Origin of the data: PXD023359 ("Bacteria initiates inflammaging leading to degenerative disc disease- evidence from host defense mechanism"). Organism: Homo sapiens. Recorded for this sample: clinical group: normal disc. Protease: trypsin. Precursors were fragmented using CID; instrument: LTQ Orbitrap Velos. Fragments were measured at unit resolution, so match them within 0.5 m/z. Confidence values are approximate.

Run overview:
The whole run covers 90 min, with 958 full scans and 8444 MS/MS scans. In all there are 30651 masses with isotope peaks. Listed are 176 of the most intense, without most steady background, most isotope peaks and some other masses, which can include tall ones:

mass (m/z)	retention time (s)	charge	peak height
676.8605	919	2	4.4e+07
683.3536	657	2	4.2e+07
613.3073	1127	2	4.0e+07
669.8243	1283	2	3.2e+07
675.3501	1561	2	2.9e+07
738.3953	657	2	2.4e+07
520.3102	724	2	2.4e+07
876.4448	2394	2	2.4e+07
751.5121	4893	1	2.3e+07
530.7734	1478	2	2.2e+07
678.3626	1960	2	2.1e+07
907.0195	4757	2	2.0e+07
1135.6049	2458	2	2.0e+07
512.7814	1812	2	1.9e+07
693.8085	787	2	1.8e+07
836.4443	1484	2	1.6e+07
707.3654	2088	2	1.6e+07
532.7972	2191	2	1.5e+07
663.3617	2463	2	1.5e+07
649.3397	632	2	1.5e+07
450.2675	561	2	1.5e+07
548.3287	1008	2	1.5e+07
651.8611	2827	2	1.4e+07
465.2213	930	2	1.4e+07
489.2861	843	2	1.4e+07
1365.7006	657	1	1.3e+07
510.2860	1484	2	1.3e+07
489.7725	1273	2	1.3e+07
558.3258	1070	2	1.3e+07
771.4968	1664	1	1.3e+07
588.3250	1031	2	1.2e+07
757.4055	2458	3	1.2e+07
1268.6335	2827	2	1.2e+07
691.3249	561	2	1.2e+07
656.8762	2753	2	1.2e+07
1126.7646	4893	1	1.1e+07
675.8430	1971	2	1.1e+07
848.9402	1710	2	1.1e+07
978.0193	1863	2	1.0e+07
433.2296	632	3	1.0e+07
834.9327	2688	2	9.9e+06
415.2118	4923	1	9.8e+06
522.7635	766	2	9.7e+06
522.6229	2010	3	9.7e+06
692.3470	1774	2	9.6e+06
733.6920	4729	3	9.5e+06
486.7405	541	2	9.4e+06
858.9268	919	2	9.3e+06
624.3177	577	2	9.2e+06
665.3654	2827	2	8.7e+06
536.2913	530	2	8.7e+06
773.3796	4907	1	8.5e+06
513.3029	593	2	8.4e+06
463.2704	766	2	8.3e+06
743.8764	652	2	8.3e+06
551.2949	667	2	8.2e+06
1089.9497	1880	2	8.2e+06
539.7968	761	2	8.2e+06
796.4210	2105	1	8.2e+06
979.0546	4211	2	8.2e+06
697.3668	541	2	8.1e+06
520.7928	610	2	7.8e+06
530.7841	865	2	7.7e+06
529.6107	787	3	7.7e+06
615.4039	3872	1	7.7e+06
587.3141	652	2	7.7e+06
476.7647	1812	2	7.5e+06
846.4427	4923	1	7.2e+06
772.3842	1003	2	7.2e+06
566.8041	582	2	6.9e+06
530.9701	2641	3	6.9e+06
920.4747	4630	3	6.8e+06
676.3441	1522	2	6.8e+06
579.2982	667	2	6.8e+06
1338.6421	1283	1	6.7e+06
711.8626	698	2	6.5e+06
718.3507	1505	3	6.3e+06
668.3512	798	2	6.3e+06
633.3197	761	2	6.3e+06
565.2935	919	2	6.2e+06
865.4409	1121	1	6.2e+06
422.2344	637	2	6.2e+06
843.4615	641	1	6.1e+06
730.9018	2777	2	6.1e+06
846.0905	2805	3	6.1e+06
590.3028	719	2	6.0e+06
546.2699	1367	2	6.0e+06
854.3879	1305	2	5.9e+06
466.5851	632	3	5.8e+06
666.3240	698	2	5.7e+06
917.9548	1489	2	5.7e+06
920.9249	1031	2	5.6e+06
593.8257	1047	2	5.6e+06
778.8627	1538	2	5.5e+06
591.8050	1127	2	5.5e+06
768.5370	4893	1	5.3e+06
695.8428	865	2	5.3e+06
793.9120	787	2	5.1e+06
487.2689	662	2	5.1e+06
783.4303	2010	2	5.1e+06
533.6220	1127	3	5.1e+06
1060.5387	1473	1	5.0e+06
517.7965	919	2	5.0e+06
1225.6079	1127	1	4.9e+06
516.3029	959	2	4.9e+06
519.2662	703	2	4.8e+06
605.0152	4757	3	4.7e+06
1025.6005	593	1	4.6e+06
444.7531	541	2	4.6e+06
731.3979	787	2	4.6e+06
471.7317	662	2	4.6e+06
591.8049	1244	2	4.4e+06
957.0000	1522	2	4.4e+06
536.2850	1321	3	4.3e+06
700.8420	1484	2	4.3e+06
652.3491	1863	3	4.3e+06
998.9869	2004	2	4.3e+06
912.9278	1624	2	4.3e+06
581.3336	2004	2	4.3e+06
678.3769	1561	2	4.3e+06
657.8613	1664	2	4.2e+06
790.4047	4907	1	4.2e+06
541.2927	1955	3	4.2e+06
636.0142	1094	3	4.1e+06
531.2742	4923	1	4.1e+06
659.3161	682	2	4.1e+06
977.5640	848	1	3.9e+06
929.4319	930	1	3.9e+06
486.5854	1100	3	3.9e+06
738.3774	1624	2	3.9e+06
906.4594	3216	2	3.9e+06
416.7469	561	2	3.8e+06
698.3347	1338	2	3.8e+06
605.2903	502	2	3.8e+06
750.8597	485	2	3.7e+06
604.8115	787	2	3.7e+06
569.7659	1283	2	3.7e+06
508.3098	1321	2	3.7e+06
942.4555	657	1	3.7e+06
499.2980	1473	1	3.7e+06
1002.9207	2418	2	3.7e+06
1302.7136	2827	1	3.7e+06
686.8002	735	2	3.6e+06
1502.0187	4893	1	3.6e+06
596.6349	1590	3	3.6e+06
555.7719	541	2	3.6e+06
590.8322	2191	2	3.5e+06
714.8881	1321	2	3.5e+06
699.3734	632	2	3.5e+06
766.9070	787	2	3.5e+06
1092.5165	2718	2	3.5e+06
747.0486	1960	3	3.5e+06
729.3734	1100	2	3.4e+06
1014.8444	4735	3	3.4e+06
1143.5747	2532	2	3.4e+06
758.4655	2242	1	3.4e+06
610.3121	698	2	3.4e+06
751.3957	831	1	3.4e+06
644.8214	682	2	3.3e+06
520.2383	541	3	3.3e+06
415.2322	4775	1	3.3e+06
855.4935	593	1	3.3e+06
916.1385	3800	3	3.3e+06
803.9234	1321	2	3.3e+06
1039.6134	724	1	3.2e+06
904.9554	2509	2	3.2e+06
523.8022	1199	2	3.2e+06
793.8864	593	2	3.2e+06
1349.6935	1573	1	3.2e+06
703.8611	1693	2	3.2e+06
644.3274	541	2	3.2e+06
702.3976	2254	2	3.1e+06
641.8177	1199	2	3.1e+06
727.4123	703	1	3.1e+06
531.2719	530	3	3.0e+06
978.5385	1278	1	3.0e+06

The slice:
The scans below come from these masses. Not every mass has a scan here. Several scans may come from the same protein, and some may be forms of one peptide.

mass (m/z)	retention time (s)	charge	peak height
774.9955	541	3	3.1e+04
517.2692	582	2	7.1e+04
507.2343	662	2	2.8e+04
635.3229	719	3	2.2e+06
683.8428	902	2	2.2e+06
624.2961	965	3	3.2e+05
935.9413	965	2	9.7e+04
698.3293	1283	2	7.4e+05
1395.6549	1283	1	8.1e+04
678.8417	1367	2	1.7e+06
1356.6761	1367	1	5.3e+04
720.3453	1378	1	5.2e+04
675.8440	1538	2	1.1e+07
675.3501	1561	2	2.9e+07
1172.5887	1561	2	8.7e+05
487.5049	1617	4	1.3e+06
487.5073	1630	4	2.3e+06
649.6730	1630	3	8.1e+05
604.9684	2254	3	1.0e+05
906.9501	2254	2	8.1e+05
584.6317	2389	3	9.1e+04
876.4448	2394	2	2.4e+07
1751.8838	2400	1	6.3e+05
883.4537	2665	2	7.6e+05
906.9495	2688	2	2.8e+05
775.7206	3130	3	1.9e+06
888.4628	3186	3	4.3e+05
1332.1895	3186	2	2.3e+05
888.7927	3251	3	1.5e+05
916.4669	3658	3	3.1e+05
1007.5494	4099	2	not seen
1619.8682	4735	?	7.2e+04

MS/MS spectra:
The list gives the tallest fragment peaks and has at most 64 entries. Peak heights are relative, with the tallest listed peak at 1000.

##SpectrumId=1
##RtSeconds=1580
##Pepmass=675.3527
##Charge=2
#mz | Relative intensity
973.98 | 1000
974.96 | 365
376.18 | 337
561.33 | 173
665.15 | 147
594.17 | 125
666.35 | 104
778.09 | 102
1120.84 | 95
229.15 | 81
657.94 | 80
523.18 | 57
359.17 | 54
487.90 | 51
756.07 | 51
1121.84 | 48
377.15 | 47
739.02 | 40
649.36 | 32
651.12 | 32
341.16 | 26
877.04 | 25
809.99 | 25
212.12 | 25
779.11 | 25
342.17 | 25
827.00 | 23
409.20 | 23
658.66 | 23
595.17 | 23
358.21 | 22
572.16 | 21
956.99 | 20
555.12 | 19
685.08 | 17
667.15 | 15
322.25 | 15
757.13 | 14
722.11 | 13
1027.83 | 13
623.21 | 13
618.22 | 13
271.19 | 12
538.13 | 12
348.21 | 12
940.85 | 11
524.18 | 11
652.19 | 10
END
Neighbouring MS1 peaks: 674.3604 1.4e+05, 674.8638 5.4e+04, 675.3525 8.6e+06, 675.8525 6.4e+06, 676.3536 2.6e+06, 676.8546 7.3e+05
Potential peptides:
- NNFPVLAANSFR (prob. 99%)
Peak annotations:
409.20,y3
523.18,y4
594.17,y5
665.15,y6
778.09,y7
487.90,y9^2+
561.33,y10^2+
229.15,b2
376.18,b3
572.16,b5
212.12,b2-NH3
358.21,b3-H2O
359.17,b3-NH3
377.15,b3 isotope
524.18,y4 isotope
595.17,y5 isotope
779.11,y7 isotope

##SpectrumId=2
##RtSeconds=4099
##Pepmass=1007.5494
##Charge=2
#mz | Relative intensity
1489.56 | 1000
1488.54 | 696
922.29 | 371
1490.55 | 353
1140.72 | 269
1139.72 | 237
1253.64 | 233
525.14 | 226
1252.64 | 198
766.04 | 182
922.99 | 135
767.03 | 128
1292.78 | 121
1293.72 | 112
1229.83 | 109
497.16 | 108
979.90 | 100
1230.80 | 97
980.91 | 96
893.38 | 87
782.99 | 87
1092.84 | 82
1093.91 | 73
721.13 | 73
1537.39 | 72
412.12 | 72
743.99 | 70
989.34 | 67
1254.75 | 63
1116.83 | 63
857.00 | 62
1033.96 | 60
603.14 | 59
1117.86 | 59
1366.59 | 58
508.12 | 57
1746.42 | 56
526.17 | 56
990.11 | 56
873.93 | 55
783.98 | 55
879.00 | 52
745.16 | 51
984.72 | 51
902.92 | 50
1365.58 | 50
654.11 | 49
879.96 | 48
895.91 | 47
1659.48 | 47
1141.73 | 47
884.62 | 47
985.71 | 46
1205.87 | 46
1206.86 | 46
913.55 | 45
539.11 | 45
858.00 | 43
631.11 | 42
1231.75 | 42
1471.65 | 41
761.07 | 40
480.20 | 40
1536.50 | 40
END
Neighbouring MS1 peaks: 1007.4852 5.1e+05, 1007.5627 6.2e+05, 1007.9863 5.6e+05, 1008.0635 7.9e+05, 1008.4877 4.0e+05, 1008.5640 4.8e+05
Potential peptides: no reliable match

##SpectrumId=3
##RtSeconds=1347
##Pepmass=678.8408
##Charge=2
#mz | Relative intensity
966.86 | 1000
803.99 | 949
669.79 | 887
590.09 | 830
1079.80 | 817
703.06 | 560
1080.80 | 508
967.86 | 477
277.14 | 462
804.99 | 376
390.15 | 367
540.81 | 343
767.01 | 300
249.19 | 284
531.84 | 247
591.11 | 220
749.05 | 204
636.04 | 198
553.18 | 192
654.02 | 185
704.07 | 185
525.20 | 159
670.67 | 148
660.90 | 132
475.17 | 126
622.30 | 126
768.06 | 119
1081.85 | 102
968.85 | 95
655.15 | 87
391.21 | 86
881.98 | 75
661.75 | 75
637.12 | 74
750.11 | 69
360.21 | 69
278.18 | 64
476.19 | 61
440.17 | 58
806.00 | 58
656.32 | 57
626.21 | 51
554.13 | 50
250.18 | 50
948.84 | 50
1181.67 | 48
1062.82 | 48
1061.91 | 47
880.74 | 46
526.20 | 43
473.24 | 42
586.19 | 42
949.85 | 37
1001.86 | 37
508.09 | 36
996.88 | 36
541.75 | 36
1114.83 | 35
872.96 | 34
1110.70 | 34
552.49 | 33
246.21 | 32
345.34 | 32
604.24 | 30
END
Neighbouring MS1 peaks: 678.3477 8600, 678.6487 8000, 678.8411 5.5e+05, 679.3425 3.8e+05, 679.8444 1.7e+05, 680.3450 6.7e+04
Potential peptides:
- IYLYTLN[Deamidated]DNAR (prob. 85%)
Peak annotations:
246.21,y2
360.21,y3
475.17,y4
590.09,y5
703.06,y6
803.99,y7
540.81,y9^2+
622.30,y10^2+
277.14,b2
390.15,b3
553.18,b4
654.02,b5
531.84,y9-H2O^2+
636.04,b5-H2O
249.19,a2
525.20,a4
626.21,a5
669.79,parent-H2O^2+
391.21,b3 isotope
554.13,b4 isotope
591.11,y5 isotope
637.12,b5-H2O isotope
655.15,b5 isotope
704.07,y6 isotope
804.99,y7 isotope

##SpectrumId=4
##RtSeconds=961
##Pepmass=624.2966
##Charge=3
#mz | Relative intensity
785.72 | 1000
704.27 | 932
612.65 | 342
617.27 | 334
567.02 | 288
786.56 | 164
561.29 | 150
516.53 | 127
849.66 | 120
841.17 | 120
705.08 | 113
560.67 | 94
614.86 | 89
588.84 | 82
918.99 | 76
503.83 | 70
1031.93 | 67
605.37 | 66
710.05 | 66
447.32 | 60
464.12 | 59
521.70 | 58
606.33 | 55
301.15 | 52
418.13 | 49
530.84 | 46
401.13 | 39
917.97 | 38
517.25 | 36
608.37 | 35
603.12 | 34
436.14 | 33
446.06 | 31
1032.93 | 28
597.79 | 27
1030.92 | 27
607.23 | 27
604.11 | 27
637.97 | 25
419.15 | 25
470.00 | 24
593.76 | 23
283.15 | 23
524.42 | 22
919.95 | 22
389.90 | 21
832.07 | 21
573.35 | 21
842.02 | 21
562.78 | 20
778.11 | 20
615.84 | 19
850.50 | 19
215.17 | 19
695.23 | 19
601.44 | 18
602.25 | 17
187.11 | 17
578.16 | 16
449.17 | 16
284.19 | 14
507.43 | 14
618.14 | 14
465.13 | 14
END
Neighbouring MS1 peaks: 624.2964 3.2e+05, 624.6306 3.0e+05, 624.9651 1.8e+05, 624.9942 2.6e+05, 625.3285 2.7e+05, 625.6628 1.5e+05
Potential peptides:
- GDQYC[Propionamide]GGLLDRPSGSFK (prob. 99%)
Peak annotations:
503.83,y9^2+
560.67,y10^2+
588.84,y11^2+
617.27,y12^2+
704.27,y13^2+
785.72,y14^2+
849.66,y15^2+
567.02,y15^3+
301.15,b3
464.12,b4
841.17,y15-H2O^2+
283.15,b3-H2O
561.29,y15-H2O^3+ or y15-NH3^3+
465.13,b4 isotope

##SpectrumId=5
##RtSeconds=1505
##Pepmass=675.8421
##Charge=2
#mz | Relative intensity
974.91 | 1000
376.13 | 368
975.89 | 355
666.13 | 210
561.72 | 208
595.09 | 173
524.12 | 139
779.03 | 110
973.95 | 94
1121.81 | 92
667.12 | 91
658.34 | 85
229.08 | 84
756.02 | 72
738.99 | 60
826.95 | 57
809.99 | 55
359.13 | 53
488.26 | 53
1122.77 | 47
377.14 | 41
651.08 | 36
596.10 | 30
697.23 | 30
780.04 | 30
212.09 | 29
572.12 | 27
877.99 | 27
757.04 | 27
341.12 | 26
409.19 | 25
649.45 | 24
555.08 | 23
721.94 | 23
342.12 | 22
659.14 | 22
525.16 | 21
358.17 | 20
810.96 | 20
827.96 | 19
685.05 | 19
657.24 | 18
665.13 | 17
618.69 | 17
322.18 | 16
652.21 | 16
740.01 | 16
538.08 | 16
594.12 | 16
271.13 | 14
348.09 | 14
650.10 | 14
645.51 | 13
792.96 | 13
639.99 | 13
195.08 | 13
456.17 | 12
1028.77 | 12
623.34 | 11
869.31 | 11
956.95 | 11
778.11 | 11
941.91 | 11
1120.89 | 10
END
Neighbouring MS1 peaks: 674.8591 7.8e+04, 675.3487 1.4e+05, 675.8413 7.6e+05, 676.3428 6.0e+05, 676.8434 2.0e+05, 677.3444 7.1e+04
Compared with scan 1, the neutral mass is about 0.98 Da heavier. The peaks in common include that scan's b2, b3, b5, y3, y9^2+ and y10^2+.
Potential peptides:
- NNFPVLAAN[Deamidated]SFR (prob. 90%)
Peak annotations:
409.19,y3
524.12,y4
595.09,y5
666.13,y6
779.03,y7
488.26,y9^2+
561.72,y10^2+
229.08,b2
376.13,b3
572.12,b5
212.09,b2-NH3
358.17,b3-H2O
359.13,b3-NH3
555.08,b5-NH3
377.14,b3 isotope
525.16,y4 isotope
596.10,y5 isotope
667.12,y6 isotope
780.04,y7 isotope

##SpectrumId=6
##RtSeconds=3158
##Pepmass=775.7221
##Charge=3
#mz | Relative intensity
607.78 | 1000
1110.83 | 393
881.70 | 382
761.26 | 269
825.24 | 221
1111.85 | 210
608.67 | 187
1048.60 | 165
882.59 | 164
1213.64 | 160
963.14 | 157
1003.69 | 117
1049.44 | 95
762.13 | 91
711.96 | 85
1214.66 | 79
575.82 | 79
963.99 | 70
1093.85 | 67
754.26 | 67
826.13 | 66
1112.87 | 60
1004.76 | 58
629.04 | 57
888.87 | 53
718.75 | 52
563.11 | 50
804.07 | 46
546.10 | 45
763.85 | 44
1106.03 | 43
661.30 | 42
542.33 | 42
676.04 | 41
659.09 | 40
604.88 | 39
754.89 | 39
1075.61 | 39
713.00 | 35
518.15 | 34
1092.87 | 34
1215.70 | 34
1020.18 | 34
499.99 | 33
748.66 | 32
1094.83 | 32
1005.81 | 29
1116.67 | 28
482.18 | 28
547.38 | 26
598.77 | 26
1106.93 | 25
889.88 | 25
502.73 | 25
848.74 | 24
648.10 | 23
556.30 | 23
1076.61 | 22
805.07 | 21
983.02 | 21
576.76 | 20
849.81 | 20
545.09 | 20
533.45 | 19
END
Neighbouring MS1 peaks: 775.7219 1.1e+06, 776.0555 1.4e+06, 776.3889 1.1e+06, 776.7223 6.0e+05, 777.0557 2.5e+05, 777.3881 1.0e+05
Potential peptides: none found

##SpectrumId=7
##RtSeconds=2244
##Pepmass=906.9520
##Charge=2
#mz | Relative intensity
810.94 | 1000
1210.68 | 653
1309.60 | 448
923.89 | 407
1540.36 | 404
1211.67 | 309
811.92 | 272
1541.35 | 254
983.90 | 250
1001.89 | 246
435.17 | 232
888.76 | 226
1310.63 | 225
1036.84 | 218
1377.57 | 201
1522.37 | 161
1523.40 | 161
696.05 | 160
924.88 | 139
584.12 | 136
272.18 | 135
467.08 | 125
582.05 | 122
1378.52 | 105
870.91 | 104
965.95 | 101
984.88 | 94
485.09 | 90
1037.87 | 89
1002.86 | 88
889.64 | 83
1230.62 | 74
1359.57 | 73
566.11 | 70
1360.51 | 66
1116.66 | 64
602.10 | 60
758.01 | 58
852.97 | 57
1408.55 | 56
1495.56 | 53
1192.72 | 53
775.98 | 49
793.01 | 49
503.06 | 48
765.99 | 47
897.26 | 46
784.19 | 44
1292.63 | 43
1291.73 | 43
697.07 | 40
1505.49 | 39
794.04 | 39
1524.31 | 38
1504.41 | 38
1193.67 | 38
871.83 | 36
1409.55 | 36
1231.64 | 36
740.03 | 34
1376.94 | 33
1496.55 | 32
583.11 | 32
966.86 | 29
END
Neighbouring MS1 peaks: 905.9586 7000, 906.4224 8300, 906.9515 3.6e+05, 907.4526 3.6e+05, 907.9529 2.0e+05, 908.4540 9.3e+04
Potential peptides:
- SGTASVVC[Propionamide]LLNNFYPR selected as M+1 (prob. 85%)
Peak annotations:
272.18,y2
435.17,y3
582.05,y4
696.05,y5
1210.68,y9
1309.60,y10
1408.55,y11
1495.56,y12
503.06,b6
602.10,b7
1116.66,b11
1230.62,b12
1377.57,b13
1292.63,y10-NH3
485.09,b6-H2O
584.12,b7-H2O
1359.57,b13-H2O
583.11,y4 isotope
697.07,y5 isotope
1211.67,y9 isotope
1231.64,b12 isotope
1310.63,y10 isotope
1378.52,b13 isotope
1409.55,y11 isotope
1496.55,y12 isotope

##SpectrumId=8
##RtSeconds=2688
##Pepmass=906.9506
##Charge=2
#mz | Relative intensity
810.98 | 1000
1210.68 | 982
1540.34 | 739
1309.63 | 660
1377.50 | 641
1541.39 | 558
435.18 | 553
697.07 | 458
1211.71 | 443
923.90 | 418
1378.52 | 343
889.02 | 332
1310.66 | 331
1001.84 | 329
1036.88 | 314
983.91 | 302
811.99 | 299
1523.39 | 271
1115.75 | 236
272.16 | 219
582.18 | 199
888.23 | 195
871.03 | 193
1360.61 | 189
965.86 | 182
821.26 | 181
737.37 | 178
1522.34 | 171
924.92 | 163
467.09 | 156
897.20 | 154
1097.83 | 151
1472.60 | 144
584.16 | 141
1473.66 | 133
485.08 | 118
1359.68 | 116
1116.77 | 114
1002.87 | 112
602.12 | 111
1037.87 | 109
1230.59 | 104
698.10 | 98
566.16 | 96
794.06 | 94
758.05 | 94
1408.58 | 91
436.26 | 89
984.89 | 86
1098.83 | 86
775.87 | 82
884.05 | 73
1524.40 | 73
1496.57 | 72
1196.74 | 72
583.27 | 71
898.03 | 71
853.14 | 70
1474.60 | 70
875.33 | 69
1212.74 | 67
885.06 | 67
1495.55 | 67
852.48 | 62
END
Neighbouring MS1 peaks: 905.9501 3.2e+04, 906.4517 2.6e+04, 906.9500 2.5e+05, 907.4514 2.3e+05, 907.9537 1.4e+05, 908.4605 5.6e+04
Potential peptides:
- SGTASVVC[Propionamide]LLNN[Deamidated]FYPR (prob. 55%)
- SGTASVVC[Propionamide]LLNNFYPR selected as M+1 (prob. 15%)
- SGTASVVC[Propionamide]LLNNFYPR[Deamidated] (prob. 10%)
Peak annotations (best match):
272.16,y2
435.18,y3
582.18,y4
697.07,y5
810.98,y6
1496.57,y12
602.12,b7
485.08,b6-H2O
584.16,b7-H2O
1360.61,b13-H2O
436.26,y3 isotope
583.27,y4 isotope
698.10,y5 isotope
811.99,y6 isotope

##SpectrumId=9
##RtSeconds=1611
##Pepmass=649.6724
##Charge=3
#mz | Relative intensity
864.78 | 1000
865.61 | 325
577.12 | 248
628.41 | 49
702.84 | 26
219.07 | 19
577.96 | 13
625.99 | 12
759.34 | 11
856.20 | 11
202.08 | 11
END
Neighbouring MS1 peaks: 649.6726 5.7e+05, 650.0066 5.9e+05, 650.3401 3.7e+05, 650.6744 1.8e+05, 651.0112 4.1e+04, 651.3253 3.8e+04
Potential peptides:
- AM[Oxidation]PNLVSLHLQHC[Propionamide]QIR (prob. 60%)
Peak annotations:
702.84,y11^2+
864.78,y14^2+
577.12,y14^3+
219.07,b2

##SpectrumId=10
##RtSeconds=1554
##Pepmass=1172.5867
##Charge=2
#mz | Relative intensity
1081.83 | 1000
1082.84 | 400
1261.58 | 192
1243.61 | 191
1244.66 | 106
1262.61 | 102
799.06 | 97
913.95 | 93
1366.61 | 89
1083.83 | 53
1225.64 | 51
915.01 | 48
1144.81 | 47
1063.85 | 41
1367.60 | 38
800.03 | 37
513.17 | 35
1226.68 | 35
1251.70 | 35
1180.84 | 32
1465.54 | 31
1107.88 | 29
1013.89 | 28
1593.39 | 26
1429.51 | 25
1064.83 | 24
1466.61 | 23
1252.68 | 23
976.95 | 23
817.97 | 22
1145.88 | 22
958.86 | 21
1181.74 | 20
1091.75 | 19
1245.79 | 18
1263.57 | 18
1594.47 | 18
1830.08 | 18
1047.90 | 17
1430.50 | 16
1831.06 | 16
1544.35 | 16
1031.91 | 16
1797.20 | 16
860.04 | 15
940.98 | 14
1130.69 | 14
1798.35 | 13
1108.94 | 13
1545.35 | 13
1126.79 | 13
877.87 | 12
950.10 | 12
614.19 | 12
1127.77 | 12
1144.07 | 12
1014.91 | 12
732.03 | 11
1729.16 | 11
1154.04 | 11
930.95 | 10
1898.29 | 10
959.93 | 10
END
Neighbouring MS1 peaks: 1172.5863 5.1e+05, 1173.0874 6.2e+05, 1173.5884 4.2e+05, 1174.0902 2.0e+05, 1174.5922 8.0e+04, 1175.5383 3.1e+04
Potential peptides:
- TETITGFQVDAVPANGQTPIQR selected as M+1 (prob. 70%)
- TETITGFQVDAVPAN[Deamidated]GQTPIQR (prob. 20%)
Peak annotations (best match):
513.17,y4
799.06,y7
1081.83,y10
1180.84,y11
1251.70,y12
1366.61,y13
1465.54,y14
800.03,y7 isotope
1082.84,y10 isotope
1181.74,y11 isotope
1252.68,y12 isotope
1367.60,y13 isotope
1466.61,y14 isotope

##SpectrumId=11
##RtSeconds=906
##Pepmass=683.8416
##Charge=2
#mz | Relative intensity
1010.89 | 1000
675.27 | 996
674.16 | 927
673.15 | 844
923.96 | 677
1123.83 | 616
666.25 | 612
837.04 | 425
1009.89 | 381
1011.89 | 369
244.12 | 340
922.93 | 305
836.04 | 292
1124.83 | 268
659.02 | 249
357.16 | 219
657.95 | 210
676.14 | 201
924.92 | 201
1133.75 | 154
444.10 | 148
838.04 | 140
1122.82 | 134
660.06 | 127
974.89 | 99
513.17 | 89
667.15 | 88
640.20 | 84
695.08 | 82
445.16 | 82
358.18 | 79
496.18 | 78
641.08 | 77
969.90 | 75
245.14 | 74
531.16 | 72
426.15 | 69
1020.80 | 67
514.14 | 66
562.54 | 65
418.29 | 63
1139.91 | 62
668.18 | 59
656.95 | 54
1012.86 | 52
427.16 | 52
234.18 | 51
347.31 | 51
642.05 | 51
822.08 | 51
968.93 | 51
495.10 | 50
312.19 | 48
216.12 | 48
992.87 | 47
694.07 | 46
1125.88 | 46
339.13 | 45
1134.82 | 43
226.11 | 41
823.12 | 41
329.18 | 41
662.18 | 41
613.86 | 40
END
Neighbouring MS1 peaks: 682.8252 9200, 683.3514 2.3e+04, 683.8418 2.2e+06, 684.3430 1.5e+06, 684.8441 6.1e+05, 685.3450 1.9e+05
Potential peptides:
- NQ[Deamidated]LSSYPSAALSK (prob. 70%)
- N[Deamidated]QLSSYPSAALSK (prob. 30%)
The site of the modification is ambiguous.
Peak annotations (best match):
234.18,y2
347.31,y3
418.29,y4
673.15,y7
1123.83,y11
562.54,y11^2+
244.12,b2
357.16,b3
444.10,b4
531.16,b5
1133.75,b11
226.11,b2-H2O
339.13,b3-H2O
426.15,b4-H2O
513.17,b5-H2O
675.27,parent-H2O^2+
1124.83,y11 isotope
1134.82,b11 isotope

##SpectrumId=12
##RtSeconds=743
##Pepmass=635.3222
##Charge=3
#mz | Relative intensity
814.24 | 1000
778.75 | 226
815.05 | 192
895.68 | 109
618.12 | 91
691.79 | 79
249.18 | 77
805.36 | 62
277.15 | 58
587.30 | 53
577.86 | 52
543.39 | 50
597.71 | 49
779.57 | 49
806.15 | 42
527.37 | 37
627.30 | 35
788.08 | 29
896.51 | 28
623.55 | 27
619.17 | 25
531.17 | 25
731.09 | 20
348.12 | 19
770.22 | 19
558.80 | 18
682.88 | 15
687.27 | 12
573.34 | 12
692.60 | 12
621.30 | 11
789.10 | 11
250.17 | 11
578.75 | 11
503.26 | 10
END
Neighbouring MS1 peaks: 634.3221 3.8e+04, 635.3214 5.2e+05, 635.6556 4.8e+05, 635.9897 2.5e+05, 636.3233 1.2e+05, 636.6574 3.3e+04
Potential peptides: no peptide assigned

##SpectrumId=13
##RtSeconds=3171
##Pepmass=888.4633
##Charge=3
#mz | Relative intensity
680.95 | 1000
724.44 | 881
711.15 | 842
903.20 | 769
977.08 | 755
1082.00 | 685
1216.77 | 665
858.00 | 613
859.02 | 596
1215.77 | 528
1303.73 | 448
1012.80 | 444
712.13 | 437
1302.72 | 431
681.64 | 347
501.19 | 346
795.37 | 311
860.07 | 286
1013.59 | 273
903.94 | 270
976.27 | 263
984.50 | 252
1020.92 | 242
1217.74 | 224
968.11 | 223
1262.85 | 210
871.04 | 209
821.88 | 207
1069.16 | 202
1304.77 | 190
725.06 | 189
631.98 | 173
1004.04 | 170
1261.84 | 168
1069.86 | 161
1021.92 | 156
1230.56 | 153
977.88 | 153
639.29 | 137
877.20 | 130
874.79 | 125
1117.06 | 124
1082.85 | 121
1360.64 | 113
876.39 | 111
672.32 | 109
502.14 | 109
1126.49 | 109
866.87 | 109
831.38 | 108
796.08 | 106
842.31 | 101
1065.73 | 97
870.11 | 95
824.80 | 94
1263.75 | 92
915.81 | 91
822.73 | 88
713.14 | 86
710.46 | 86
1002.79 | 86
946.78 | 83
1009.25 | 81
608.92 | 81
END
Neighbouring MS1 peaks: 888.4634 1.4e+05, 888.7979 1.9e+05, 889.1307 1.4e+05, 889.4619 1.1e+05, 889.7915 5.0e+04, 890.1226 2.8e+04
Potential peptides:
- LEGLLLGYGSNVSPNQYFPLPAEGK (prob. 99%)
Peak annotations:
501.19,y5
711.15,y7
1360.64,y12
680.95,y12^2+
724.44,y13^2+
874.79,y16^2+
984.50,y18^2+
1012.80,y19^2+
1069.86,y20^2+
639.29,b6
608.92,b12^2+
1303.73,b13
977.08,b18^2+
1082.00,b20^2+
1230.56,b23^2+
821.88,b16^2+ or y15-H2O^2+
831.38,a8 or y15^2+
903.20,y17^2+ or b17^2+
502.14,y5 isotope
712.13,y7 isotope
1304.77,b13 isotope

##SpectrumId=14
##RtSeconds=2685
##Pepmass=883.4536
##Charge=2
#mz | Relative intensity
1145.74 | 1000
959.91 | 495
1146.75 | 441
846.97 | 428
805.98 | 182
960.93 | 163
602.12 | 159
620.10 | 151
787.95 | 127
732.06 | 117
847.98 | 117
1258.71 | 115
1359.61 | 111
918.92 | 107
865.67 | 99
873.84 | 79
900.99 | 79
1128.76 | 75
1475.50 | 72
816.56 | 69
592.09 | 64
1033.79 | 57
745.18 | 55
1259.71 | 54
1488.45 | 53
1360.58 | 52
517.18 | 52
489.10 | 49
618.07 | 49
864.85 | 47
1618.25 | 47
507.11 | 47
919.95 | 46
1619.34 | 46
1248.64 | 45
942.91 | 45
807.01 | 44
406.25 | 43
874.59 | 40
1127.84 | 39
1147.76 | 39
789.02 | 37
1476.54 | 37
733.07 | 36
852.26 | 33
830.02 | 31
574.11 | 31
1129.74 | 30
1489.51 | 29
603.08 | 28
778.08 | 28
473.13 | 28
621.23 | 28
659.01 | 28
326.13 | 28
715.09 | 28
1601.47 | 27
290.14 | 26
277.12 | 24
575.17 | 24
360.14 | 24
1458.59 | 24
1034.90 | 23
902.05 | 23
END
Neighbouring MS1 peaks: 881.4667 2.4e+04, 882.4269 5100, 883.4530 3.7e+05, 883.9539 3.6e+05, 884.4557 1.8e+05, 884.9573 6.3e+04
Potential peptides:
- YLETLWLDNTNLE[Methyl]K (prob. 90%)
Peak annotations:
290.14,y2
517.18,y4
618.07,y5
732.06,y6
846.97,y7
745.18,y12^2+
277.12,b2
507.11,b4
620.10,b5
805.98,b6
715.09,y6-NH3
489.10,b4-H2O
602.12,b5-H2O
787.95,b6-H2O
1458.59,b12-H2O
1601.47,b13-H2O
592.09,a5
778.08,a6
603.08,b5-H2O isotope
621.23,b5 isotope
733.07,y6 isotope
789.02,b6-H2O isotope
807.01,b6 isotope
847.98,y7 isotope

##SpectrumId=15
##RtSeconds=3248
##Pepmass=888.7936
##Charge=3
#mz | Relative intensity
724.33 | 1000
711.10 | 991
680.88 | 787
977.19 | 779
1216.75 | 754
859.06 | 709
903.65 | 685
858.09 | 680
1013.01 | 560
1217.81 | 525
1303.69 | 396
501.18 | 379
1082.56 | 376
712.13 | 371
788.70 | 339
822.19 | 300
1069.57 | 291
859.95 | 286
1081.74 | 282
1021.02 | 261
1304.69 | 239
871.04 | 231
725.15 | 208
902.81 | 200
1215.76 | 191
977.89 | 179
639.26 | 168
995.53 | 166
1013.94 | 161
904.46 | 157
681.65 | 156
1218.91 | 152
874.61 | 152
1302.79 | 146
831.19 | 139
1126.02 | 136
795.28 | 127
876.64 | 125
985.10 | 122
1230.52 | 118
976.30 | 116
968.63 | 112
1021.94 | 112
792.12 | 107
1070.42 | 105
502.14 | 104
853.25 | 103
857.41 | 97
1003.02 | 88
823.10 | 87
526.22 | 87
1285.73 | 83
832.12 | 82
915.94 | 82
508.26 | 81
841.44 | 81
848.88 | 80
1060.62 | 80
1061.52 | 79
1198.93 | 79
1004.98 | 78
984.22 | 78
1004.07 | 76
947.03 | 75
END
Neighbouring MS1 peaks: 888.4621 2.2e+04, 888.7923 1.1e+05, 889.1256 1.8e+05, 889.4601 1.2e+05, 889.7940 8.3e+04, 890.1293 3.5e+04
Potential peptides:
- LEGLLLGYGSNVSPNQYFPLPAEGK selected as M+1 (prob. 90%)
Peak annotations:
501.18,y5
711.10,y7
680.88,y12^2+
724.33,y13^2+
831.19,y15^2+
874.61,y16^2+
902.81,y17^2+
984.22,y18^2+
1013.01,y19^2+
1069.57,y20^2+
1126.02,y21^2+
526.22,b5
639.26,b6
1216.75,b12
1303.69,b13
903.65,b17^2+
977.19,b18^2+
1230.52,b23^2+
1060.62,y20-H2O^2+
508.26,b5-H2O
841.44,b8-H2O or y8-NH3
502.14,y5 isotope
712.13,y7 isotope
1217.81,b12 isotope
1304.69,b13 isotope

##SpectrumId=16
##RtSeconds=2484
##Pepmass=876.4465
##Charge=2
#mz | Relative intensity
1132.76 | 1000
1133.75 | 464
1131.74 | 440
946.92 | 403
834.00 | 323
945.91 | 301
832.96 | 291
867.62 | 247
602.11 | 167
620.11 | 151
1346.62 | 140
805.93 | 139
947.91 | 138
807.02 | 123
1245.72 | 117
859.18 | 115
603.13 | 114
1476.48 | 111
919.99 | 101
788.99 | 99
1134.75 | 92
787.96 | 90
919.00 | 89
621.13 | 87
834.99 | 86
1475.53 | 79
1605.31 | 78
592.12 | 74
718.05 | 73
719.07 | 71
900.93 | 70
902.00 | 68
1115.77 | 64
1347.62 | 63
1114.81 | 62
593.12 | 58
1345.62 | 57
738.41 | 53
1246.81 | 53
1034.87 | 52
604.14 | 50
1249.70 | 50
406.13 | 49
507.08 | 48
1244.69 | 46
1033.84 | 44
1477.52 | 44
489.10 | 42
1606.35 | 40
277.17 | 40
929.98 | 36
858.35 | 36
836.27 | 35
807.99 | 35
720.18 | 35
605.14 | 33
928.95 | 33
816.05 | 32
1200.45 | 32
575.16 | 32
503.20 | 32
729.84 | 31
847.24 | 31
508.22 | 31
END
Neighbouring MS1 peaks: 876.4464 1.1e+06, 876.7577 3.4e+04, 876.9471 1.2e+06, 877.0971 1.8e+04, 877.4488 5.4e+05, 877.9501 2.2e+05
Against scan 14, the neutral mass is about 14.01 Da lighter. Shared peaks include scan 14's b2, b4 and b5. Shifted by that mass, divided by the ion's charge: scan 14's y4 to 503.20, y6 to 718.05, y12^2+ to 738.41.
Potential peptides:
- YLETLWLDNTNLEK (prob. 99%)
Peak annotations:
503.20,y4
718.05,y6
1132.76,y9
1245.72,y10
1346.62,y11
1475.53,y12
738.41,y12^2+
277.17,b2
406.13,b3
507.08,b4
620.11,b5
1249.70,b10
1476.48,b12
489.10,b4-H2O
602.11,b5-H2O
1345.62,b11-H2O
592.12,a5
867.62,parent-H2O^2+
1133.75,y9 isotope
1246.81,y10 isotope
1347.62,y11 isotope
1477.52,b12 isotope

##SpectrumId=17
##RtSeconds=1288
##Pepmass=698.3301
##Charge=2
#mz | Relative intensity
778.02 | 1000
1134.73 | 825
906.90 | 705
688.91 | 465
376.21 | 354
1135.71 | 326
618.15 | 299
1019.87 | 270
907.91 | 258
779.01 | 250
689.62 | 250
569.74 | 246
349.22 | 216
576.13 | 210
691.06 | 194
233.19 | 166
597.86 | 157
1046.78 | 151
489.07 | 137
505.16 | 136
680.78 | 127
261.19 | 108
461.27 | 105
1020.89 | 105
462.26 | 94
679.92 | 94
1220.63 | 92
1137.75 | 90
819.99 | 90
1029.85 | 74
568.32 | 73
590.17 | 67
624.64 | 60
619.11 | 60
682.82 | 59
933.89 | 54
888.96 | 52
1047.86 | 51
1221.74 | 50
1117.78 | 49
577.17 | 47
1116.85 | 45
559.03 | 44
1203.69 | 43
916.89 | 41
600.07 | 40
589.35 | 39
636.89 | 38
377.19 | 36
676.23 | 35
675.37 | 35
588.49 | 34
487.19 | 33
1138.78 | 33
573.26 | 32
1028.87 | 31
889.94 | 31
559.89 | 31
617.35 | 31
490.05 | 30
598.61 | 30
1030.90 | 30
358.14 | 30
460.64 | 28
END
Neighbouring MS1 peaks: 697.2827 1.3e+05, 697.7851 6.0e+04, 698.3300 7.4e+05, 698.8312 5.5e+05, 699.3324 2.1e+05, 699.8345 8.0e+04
Potential peptides:
- FIDLESDNLC[Propionamide]R (prob. 99%)
Peak annotations:
349.22,y2
576.13,y4
691.06,y5
778.02,y6
568.32,y9^2+
261.19,b2
376.21,b3
489.07,b4
618.15,b5
358.14,b3-H2O
233.19,a2
461.27,a4
688.91,parent-H2O^2+
377.19,b3 isotope
490.05,b4 isotope
577.17,y4 isotope
619.11,b5 isotope
779.01,y6 isotope

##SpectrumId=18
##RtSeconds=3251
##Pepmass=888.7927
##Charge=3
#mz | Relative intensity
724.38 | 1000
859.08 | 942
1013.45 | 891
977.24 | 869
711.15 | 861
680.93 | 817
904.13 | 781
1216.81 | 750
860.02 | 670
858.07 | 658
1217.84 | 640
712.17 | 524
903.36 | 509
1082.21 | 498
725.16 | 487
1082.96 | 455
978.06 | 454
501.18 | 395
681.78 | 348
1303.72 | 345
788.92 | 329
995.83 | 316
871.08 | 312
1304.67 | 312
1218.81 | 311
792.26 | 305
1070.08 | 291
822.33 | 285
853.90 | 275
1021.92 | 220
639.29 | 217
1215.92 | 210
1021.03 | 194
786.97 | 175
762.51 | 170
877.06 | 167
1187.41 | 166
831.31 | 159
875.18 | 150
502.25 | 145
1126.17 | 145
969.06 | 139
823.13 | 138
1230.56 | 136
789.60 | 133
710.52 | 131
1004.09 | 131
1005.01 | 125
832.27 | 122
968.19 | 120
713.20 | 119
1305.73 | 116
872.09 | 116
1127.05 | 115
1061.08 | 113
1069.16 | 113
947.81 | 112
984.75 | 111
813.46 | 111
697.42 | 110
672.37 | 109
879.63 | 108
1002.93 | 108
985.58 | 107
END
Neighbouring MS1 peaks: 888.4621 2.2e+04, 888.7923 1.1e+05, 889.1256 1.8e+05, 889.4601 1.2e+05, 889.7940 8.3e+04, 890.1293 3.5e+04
Compared with scan 13, the neutral mass is about 0.99 Da heavier. Shared peaks include that scan's b20^2+, y5, y7, y12^2+, y13^2+, y16^2+, y18^2+ and y20^2+.
Potential peptides:
- LEGLLLGYGSN[Deamidated]VSPNQYFPLPAEGK (prob. 80%)
- LEGLLLGYGSNVSPN[Deamidated]QYFPLPAEGK (prob. 10%)
- LEGLLLGYGSNVSPNQ[Deamidated]YFPLPAEGK (prob. 5%)
The site of the modification is ambiguous.
Peak annotations (best match):
501.18,y5
711.15,y7
680.93,y12^2+
724.38,y13^2+
875.18,y16^2+
903.36,y17^2+
984.75,y18^2+
1013.45,y19^2+
1070.08,y20^2+
639.29,b6
904.13,b17^2+
977.24,b18^2+
1082.21,b20^2+
813.46,b16-H2O^2+
822.33,b16^2+ or y15-H2O^2+
831.31,y15^2+ or a8
502.25,y5 isotope
712.17,y7 isotope

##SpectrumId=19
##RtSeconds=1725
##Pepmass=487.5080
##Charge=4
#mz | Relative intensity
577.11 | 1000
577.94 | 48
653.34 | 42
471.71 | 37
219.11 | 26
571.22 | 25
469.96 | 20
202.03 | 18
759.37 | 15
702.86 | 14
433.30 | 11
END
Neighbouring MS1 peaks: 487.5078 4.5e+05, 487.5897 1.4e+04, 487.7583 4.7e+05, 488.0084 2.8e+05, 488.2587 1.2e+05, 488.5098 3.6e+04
Potential peptides:
- AM[Oxidation]PNLVSLHLQHC[Propionamide]QIR (prob. 90%)
Peak annotations:
653.34,y10^2+
577.11,y14^3+
219.11,b2

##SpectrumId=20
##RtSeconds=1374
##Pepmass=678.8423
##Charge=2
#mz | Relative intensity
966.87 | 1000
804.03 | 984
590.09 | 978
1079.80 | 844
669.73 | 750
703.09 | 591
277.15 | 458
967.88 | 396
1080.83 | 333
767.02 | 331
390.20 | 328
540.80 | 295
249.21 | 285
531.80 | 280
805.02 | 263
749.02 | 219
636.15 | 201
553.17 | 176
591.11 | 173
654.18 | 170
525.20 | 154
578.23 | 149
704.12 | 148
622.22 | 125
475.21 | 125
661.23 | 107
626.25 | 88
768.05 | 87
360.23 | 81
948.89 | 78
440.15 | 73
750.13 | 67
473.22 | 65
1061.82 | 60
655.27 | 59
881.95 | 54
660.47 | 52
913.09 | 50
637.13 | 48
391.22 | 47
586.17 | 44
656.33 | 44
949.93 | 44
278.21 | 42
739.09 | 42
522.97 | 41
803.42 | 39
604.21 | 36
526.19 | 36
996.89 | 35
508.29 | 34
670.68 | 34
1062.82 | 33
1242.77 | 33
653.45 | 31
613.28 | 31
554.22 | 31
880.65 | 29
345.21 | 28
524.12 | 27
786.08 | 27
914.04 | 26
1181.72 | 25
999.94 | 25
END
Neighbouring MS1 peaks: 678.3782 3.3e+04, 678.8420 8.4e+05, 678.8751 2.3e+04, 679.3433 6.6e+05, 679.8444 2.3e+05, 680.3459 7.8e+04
The same precursor as scan 3 and at about the same time. Recurring here: scan 3's b5, y3, y4, y5, y6, y7, y9^2+ and y10^2+.
Potential peptides:
- IYLYTLN[Deamidated]DNAR (prob. 90%)
Peak annotations:
360.23,y3
475.21,y4
590.09,y5
703.09,y6
804.03,y7
540.80,y9^2+
622.22,y10^2+
277.15,b2
390.20,b3
553.17,b4
654.18,b5
531.80,y9-H2O^2+
636.15,b5-H2O
249.21,a2
525.20,a4
626.25,a5
669.73,parent-H2O^2+
391.22,b3 isotope
554.22,b4 isotope
591.11,y5 isotope
637.13,b5-H2O isotope
655.27,b5 isotope
704.12,y6 isotope
805.02,y7 isotope

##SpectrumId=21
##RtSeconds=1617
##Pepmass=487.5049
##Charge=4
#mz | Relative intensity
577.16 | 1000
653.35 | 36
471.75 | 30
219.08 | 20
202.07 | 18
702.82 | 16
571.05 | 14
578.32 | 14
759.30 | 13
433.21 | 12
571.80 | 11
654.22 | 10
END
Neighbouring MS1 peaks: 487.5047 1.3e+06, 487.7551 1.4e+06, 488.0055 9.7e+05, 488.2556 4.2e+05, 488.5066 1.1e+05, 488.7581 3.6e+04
The same precursor as scan 19, but 2 min earlier. Shared peaks include scan 19's b2, y10^2+ and y14^3+.
Potential peptides:
- AM[Oxidation]PNLVSLHLQHC[Propionamide]QIR (prob. 90%)
Peak annotations:
653.35,y10^2+
577.16,y14^3+
219.08,b2

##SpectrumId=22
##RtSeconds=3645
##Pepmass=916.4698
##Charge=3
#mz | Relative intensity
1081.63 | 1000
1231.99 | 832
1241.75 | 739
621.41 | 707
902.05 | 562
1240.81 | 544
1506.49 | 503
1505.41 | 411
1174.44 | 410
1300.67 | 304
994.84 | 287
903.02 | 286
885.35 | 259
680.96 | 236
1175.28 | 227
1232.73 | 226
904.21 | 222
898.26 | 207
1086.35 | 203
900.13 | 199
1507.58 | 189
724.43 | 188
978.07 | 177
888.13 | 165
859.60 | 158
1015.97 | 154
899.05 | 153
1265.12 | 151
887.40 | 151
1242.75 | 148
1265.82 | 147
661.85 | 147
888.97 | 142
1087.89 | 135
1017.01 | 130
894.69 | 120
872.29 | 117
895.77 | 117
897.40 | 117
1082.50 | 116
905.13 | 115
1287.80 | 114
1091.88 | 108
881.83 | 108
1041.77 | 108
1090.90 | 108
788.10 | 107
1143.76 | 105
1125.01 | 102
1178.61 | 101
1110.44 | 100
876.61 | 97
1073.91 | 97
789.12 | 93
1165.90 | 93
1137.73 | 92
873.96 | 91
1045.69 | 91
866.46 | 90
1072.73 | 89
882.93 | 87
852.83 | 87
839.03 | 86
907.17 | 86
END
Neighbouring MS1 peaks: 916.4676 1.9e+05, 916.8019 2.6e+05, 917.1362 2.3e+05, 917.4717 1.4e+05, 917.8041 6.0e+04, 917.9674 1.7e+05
Potential peptides:
- WLYLSENALSSLQPGALDDVENLAK selected as M+1 (prob. 80%)
Peak annotations:
788.10,y7
621.41,y12^2+
885.35,y17^2+
978.07,y19^2+
1505.41,b13
1265.12,b23^2+
1300.67,b24^2+
888.13,b7-H2O

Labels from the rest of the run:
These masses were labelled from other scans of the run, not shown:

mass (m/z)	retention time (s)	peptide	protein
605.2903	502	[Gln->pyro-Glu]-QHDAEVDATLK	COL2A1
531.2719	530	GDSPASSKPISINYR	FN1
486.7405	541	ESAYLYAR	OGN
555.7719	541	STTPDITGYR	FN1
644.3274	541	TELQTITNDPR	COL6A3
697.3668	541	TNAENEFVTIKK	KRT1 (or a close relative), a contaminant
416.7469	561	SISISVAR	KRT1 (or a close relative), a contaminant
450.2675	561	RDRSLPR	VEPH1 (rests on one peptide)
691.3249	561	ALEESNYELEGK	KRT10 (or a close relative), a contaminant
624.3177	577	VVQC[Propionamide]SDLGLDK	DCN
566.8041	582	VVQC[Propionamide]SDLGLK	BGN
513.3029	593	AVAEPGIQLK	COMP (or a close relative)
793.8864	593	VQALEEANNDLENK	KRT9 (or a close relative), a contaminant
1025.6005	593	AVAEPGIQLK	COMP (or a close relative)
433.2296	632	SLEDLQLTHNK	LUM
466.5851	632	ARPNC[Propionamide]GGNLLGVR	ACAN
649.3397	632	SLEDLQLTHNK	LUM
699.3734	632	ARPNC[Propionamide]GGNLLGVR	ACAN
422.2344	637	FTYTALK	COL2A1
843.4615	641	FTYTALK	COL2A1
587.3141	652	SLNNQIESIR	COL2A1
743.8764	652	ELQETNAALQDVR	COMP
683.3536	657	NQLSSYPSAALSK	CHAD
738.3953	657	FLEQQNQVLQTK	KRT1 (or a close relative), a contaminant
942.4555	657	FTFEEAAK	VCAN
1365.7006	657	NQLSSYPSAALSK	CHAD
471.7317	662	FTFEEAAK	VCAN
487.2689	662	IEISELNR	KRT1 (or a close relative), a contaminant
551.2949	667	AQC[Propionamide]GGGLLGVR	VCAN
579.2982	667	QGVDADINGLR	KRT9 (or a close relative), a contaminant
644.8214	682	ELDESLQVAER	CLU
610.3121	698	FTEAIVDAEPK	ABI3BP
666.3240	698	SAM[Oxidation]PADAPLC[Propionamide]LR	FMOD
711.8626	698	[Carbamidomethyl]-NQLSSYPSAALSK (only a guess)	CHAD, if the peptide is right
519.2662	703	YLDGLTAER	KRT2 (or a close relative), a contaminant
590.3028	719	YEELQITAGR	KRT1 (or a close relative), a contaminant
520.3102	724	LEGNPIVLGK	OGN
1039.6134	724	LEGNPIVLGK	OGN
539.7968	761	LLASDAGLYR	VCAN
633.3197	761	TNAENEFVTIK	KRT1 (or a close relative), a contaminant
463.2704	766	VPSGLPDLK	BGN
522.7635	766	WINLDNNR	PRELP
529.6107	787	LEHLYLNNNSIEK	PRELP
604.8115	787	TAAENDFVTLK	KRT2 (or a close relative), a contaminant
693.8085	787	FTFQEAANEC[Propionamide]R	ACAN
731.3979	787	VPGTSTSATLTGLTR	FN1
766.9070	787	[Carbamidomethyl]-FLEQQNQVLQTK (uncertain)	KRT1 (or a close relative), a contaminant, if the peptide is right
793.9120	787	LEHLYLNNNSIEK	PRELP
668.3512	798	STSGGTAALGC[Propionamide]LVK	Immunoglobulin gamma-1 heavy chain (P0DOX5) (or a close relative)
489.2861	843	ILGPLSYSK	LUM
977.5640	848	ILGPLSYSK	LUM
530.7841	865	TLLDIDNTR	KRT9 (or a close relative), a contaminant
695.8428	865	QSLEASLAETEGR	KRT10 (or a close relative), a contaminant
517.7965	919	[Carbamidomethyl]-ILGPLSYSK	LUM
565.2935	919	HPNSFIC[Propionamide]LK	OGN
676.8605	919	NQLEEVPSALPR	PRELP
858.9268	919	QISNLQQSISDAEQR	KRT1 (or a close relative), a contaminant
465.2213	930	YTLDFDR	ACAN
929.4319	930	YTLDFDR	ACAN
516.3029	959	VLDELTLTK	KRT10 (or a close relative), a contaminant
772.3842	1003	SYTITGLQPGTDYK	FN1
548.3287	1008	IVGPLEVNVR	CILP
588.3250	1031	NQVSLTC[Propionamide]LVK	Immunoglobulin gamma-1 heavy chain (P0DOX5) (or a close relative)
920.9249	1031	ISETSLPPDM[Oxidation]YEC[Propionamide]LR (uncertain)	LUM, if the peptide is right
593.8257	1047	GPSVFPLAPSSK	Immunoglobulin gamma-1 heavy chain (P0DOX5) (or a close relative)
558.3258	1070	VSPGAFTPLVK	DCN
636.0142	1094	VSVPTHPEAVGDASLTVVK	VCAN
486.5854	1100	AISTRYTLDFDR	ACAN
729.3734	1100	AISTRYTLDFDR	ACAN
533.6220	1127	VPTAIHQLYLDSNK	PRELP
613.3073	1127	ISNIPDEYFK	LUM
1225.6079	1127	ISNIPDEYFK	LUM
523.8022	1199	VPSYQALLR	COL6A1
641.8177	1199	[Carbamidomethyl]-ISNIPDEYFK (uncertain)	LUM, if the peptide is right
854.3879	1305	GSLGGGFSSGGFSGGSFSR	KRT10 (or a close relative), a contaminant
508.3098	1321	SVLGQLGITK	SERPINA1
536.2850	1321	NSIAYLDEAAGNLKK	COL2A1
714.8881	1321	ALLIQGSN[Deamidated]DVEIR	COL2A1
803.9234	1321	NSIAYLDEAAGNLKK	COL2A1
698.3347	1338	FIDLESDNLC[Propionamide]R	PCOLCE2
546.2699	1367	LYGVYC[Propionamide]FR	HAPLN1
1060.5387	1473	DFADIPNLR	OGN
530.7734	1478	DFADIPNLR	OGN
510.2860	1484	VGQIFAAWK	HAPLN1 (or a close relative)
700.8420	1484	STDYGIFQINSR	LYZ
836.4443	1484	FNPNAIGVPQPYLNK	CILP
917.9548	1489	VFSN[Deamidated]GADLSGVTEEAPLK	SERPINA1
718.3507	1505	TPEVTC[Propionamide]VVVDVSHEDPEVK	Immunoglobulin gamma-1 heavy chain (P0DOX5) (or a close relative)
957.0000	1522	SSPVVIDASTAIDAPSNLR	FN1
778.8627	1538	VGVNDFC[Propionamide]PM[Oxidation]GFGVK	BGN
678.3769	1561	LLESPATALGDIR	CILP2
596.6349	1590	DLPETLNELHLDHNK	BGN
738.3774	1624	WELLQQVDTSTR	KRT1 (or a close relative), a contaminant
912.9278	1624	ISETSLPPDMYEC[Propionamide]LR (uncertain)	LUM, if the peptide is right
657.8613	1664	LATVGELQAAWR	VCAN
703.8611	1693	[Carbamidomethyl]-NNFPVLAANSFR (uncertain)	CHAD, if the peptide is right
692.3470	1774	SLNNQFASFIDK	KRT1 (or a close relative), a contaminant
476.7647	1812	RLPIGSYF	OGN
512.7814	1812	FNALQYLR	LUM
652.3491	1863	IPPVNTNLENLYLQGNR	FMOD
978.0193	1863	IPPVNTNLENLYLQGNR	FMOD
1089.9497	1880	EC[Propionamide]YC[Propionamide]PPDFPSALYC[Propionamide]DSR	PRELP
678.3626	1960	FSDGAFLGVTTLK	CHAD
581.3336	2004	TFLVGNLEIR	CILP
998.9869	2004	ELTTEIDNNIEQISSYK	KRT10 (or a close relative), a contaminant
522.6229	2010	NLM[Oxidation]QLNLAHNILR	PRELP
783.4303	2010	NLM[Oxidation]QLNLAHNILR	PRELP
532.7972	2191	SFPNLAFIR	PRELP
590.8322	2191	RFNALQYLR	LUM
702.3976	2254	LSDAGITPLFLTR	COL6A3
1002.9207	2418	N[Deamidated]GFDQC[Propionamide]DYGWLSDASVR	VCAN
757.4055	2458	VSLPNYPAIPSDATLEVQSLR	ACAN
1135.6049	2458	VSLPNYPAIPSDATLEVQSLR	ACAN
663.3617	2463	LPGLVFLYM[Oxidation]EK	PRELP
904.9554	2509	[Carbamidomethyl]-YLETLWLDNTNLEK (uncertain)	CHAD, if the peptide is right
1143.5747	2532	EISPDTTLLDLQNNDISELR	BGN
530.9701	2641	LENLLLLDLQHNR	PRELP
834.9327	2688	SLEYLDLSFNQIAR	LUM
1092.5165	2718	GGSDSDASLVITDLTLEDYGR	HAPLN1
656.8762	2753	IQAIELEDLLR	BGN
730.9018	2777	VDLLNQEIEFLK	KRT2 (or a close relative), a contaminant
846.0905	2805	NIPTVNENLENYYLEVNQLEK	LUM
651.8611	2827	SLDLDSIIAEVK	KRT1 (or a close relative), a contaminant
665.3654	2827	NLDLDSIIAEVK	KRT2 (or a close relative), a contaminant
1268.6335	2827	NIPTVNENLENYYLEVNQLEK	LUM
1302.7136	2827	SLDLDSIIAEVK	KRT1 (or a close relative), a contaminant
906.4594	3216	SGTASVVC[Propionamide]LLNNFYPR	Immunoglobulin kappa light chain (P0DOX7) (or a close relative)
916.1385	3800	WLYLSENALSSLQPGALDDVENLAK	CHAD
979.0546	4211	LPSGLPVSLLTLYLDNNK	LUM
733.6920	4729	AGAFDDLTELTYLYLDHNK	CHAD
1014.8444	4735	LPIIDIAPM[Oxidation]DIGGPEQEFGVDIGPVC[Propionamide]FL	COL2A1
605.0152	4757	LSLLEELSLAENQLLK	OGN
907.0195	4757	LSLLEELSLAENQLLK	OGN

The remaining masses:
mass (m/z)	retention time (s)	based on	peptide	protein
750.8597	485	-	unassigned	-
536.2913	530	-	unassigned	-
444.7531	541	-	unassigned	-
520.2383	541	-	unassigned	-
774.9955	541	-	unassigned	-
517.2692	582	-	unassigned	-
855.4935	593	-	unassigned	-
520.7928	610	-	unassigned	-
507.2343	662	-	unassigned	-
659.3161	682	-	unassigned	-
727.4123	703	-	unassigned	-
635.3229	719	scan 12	unassigned	-
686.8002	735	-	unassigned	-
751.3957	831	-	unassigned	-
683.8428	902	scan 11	NQ[Deamidated]LSSYPSAALSK (site uncertain)	CHAD
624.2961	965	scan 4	GDQYC[Propionamide]GGLLDRPSGSFK	PCOLCE2
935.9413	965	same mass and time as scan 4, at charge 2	GDQYC[Propionamide]GGLLDRPSGSFK	PCOLCE2
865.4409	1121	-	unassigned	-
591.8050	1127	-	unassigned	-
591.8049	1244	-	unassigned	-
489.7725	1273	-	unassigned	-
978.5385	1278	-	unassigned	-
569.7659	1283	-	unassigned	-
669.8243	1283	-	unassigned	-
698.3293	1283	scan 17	FIDLESDNLC[Propionamide]R	PCOLCE2
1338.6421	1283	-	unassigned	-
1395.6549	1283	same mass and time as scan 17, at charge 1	FIDLESDNLC[Propionamide]R	PCOLCE2
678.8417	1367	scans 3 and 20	IYLYTLN[Deamidated]DNAR	FN1
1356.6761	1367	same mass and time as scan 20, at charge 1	IYLYTLN[Deamidated]DNAR	FN1
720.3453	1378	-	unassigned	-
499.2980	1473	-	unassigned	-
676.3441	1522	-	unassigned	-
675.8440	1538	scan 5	NNFPVLAAN[Deamidated]SFR	CHAD
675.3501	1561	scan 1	NNFPVLAANSFR	CHAD
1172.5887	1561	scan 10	TETITGFQVDAVPANGQTPIQR selected as M+1 (modification uncertain)	FN1
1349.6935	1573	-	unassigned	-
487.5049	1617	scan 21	AM[Oxidation]PNLVSLHLQHC[Propionamide]QIR	CHAD
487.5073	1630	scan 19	AM[Oxidation]PNLVSLHLQHC[Propionamide]QIR	CHAD
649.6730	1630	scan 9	AM[Oxidation]PNLVSLHLQHC[Propionamide]QIR (uncertain)	CHAD, if the peptide is right
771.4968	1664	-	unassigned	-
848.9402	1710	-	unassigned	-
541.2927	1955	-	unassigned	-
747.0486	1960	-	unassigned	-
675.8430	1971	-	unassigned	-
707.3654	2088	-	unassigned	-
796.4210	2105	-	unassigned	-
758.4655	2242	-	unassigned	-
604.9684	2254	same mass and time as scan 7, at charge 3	SGTASVVC[Propionamide]LLNNFYPR selected as M+1	Immunoglobulin kappa light chain (P0DOX7) (or a close relative)
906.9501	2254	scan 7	SGTASVVC[Propionamide]LLNNFYPR selected as M+1	Immunoglobulin kappa light chain (P0DOX7) (or a close relative)
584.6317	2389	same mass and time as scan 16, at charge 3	YLETLWLDNTNLEK	CHAD
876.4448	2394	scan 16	YLETLWLDNTNLEK	CHAD
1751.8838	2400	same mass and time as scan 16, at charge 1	YLETLWLDNTNLEK	CHAD
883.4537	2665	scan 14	YLETLWLDNTNLE[Methyl]K	CHAD
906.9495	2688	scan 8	SGTASVVC[Propionamide]LLNN[Deamidated]FYPR (modification uncertain)	Immunoglobulin kappa light chain (P0DOX7) (or a close relative)
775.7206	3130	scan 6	unassigned	-
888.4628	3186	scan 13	LEGLLLGYGSNVSPNQYFPLPAEGK	ABI3BP
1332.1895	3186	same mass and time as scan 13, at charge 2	LEGLLLGYGSNVSPNQYFPLPAEGK	ABI3BP
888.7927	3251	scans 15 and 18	LEGLLLGYGSNVSPNQYFPLPAEGK selected as M+1	ABI3BP
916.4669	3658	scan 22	WLYLSENALSSLQPGALDDVENLAK selected as M+1 (uncertain)	CHAD, if the peptide is right
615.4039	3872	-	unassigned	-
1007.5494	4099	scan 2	unassigned	-
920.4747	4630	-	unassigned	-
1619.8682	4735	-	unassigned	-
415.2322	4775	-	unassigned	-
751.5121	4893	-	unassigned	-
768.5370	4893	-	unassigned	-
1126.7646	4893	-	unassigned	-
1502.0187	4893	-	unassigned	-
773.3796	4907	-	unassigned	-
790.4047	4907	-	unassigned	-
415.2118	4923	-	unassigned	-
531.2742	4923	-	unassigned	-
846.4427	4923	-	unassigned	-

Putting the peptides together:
- Scans 1, 5, 11, 14, 16, 19 and 21: 4 peptides of Chondroadherin (CHAD, O15335). These scans cover residues 61-88, 205-217 and 245-258 of its 359 residues. Scans 9 and 22 may belong here too.
- Scans 3, 10 and 20: 2 peptides of Fibronectin (FN1, P02751). These scans cover residues 1929-1950 and 1972-1982 of its 2477 residues.
- Scans 4 and 17: 2 peptides of Procollagen C-endopeptidase enhancer 2 (PCOLCE2, Q9UKZ9). These scans cover residues 77-87 and 150-166 of its 415 residues.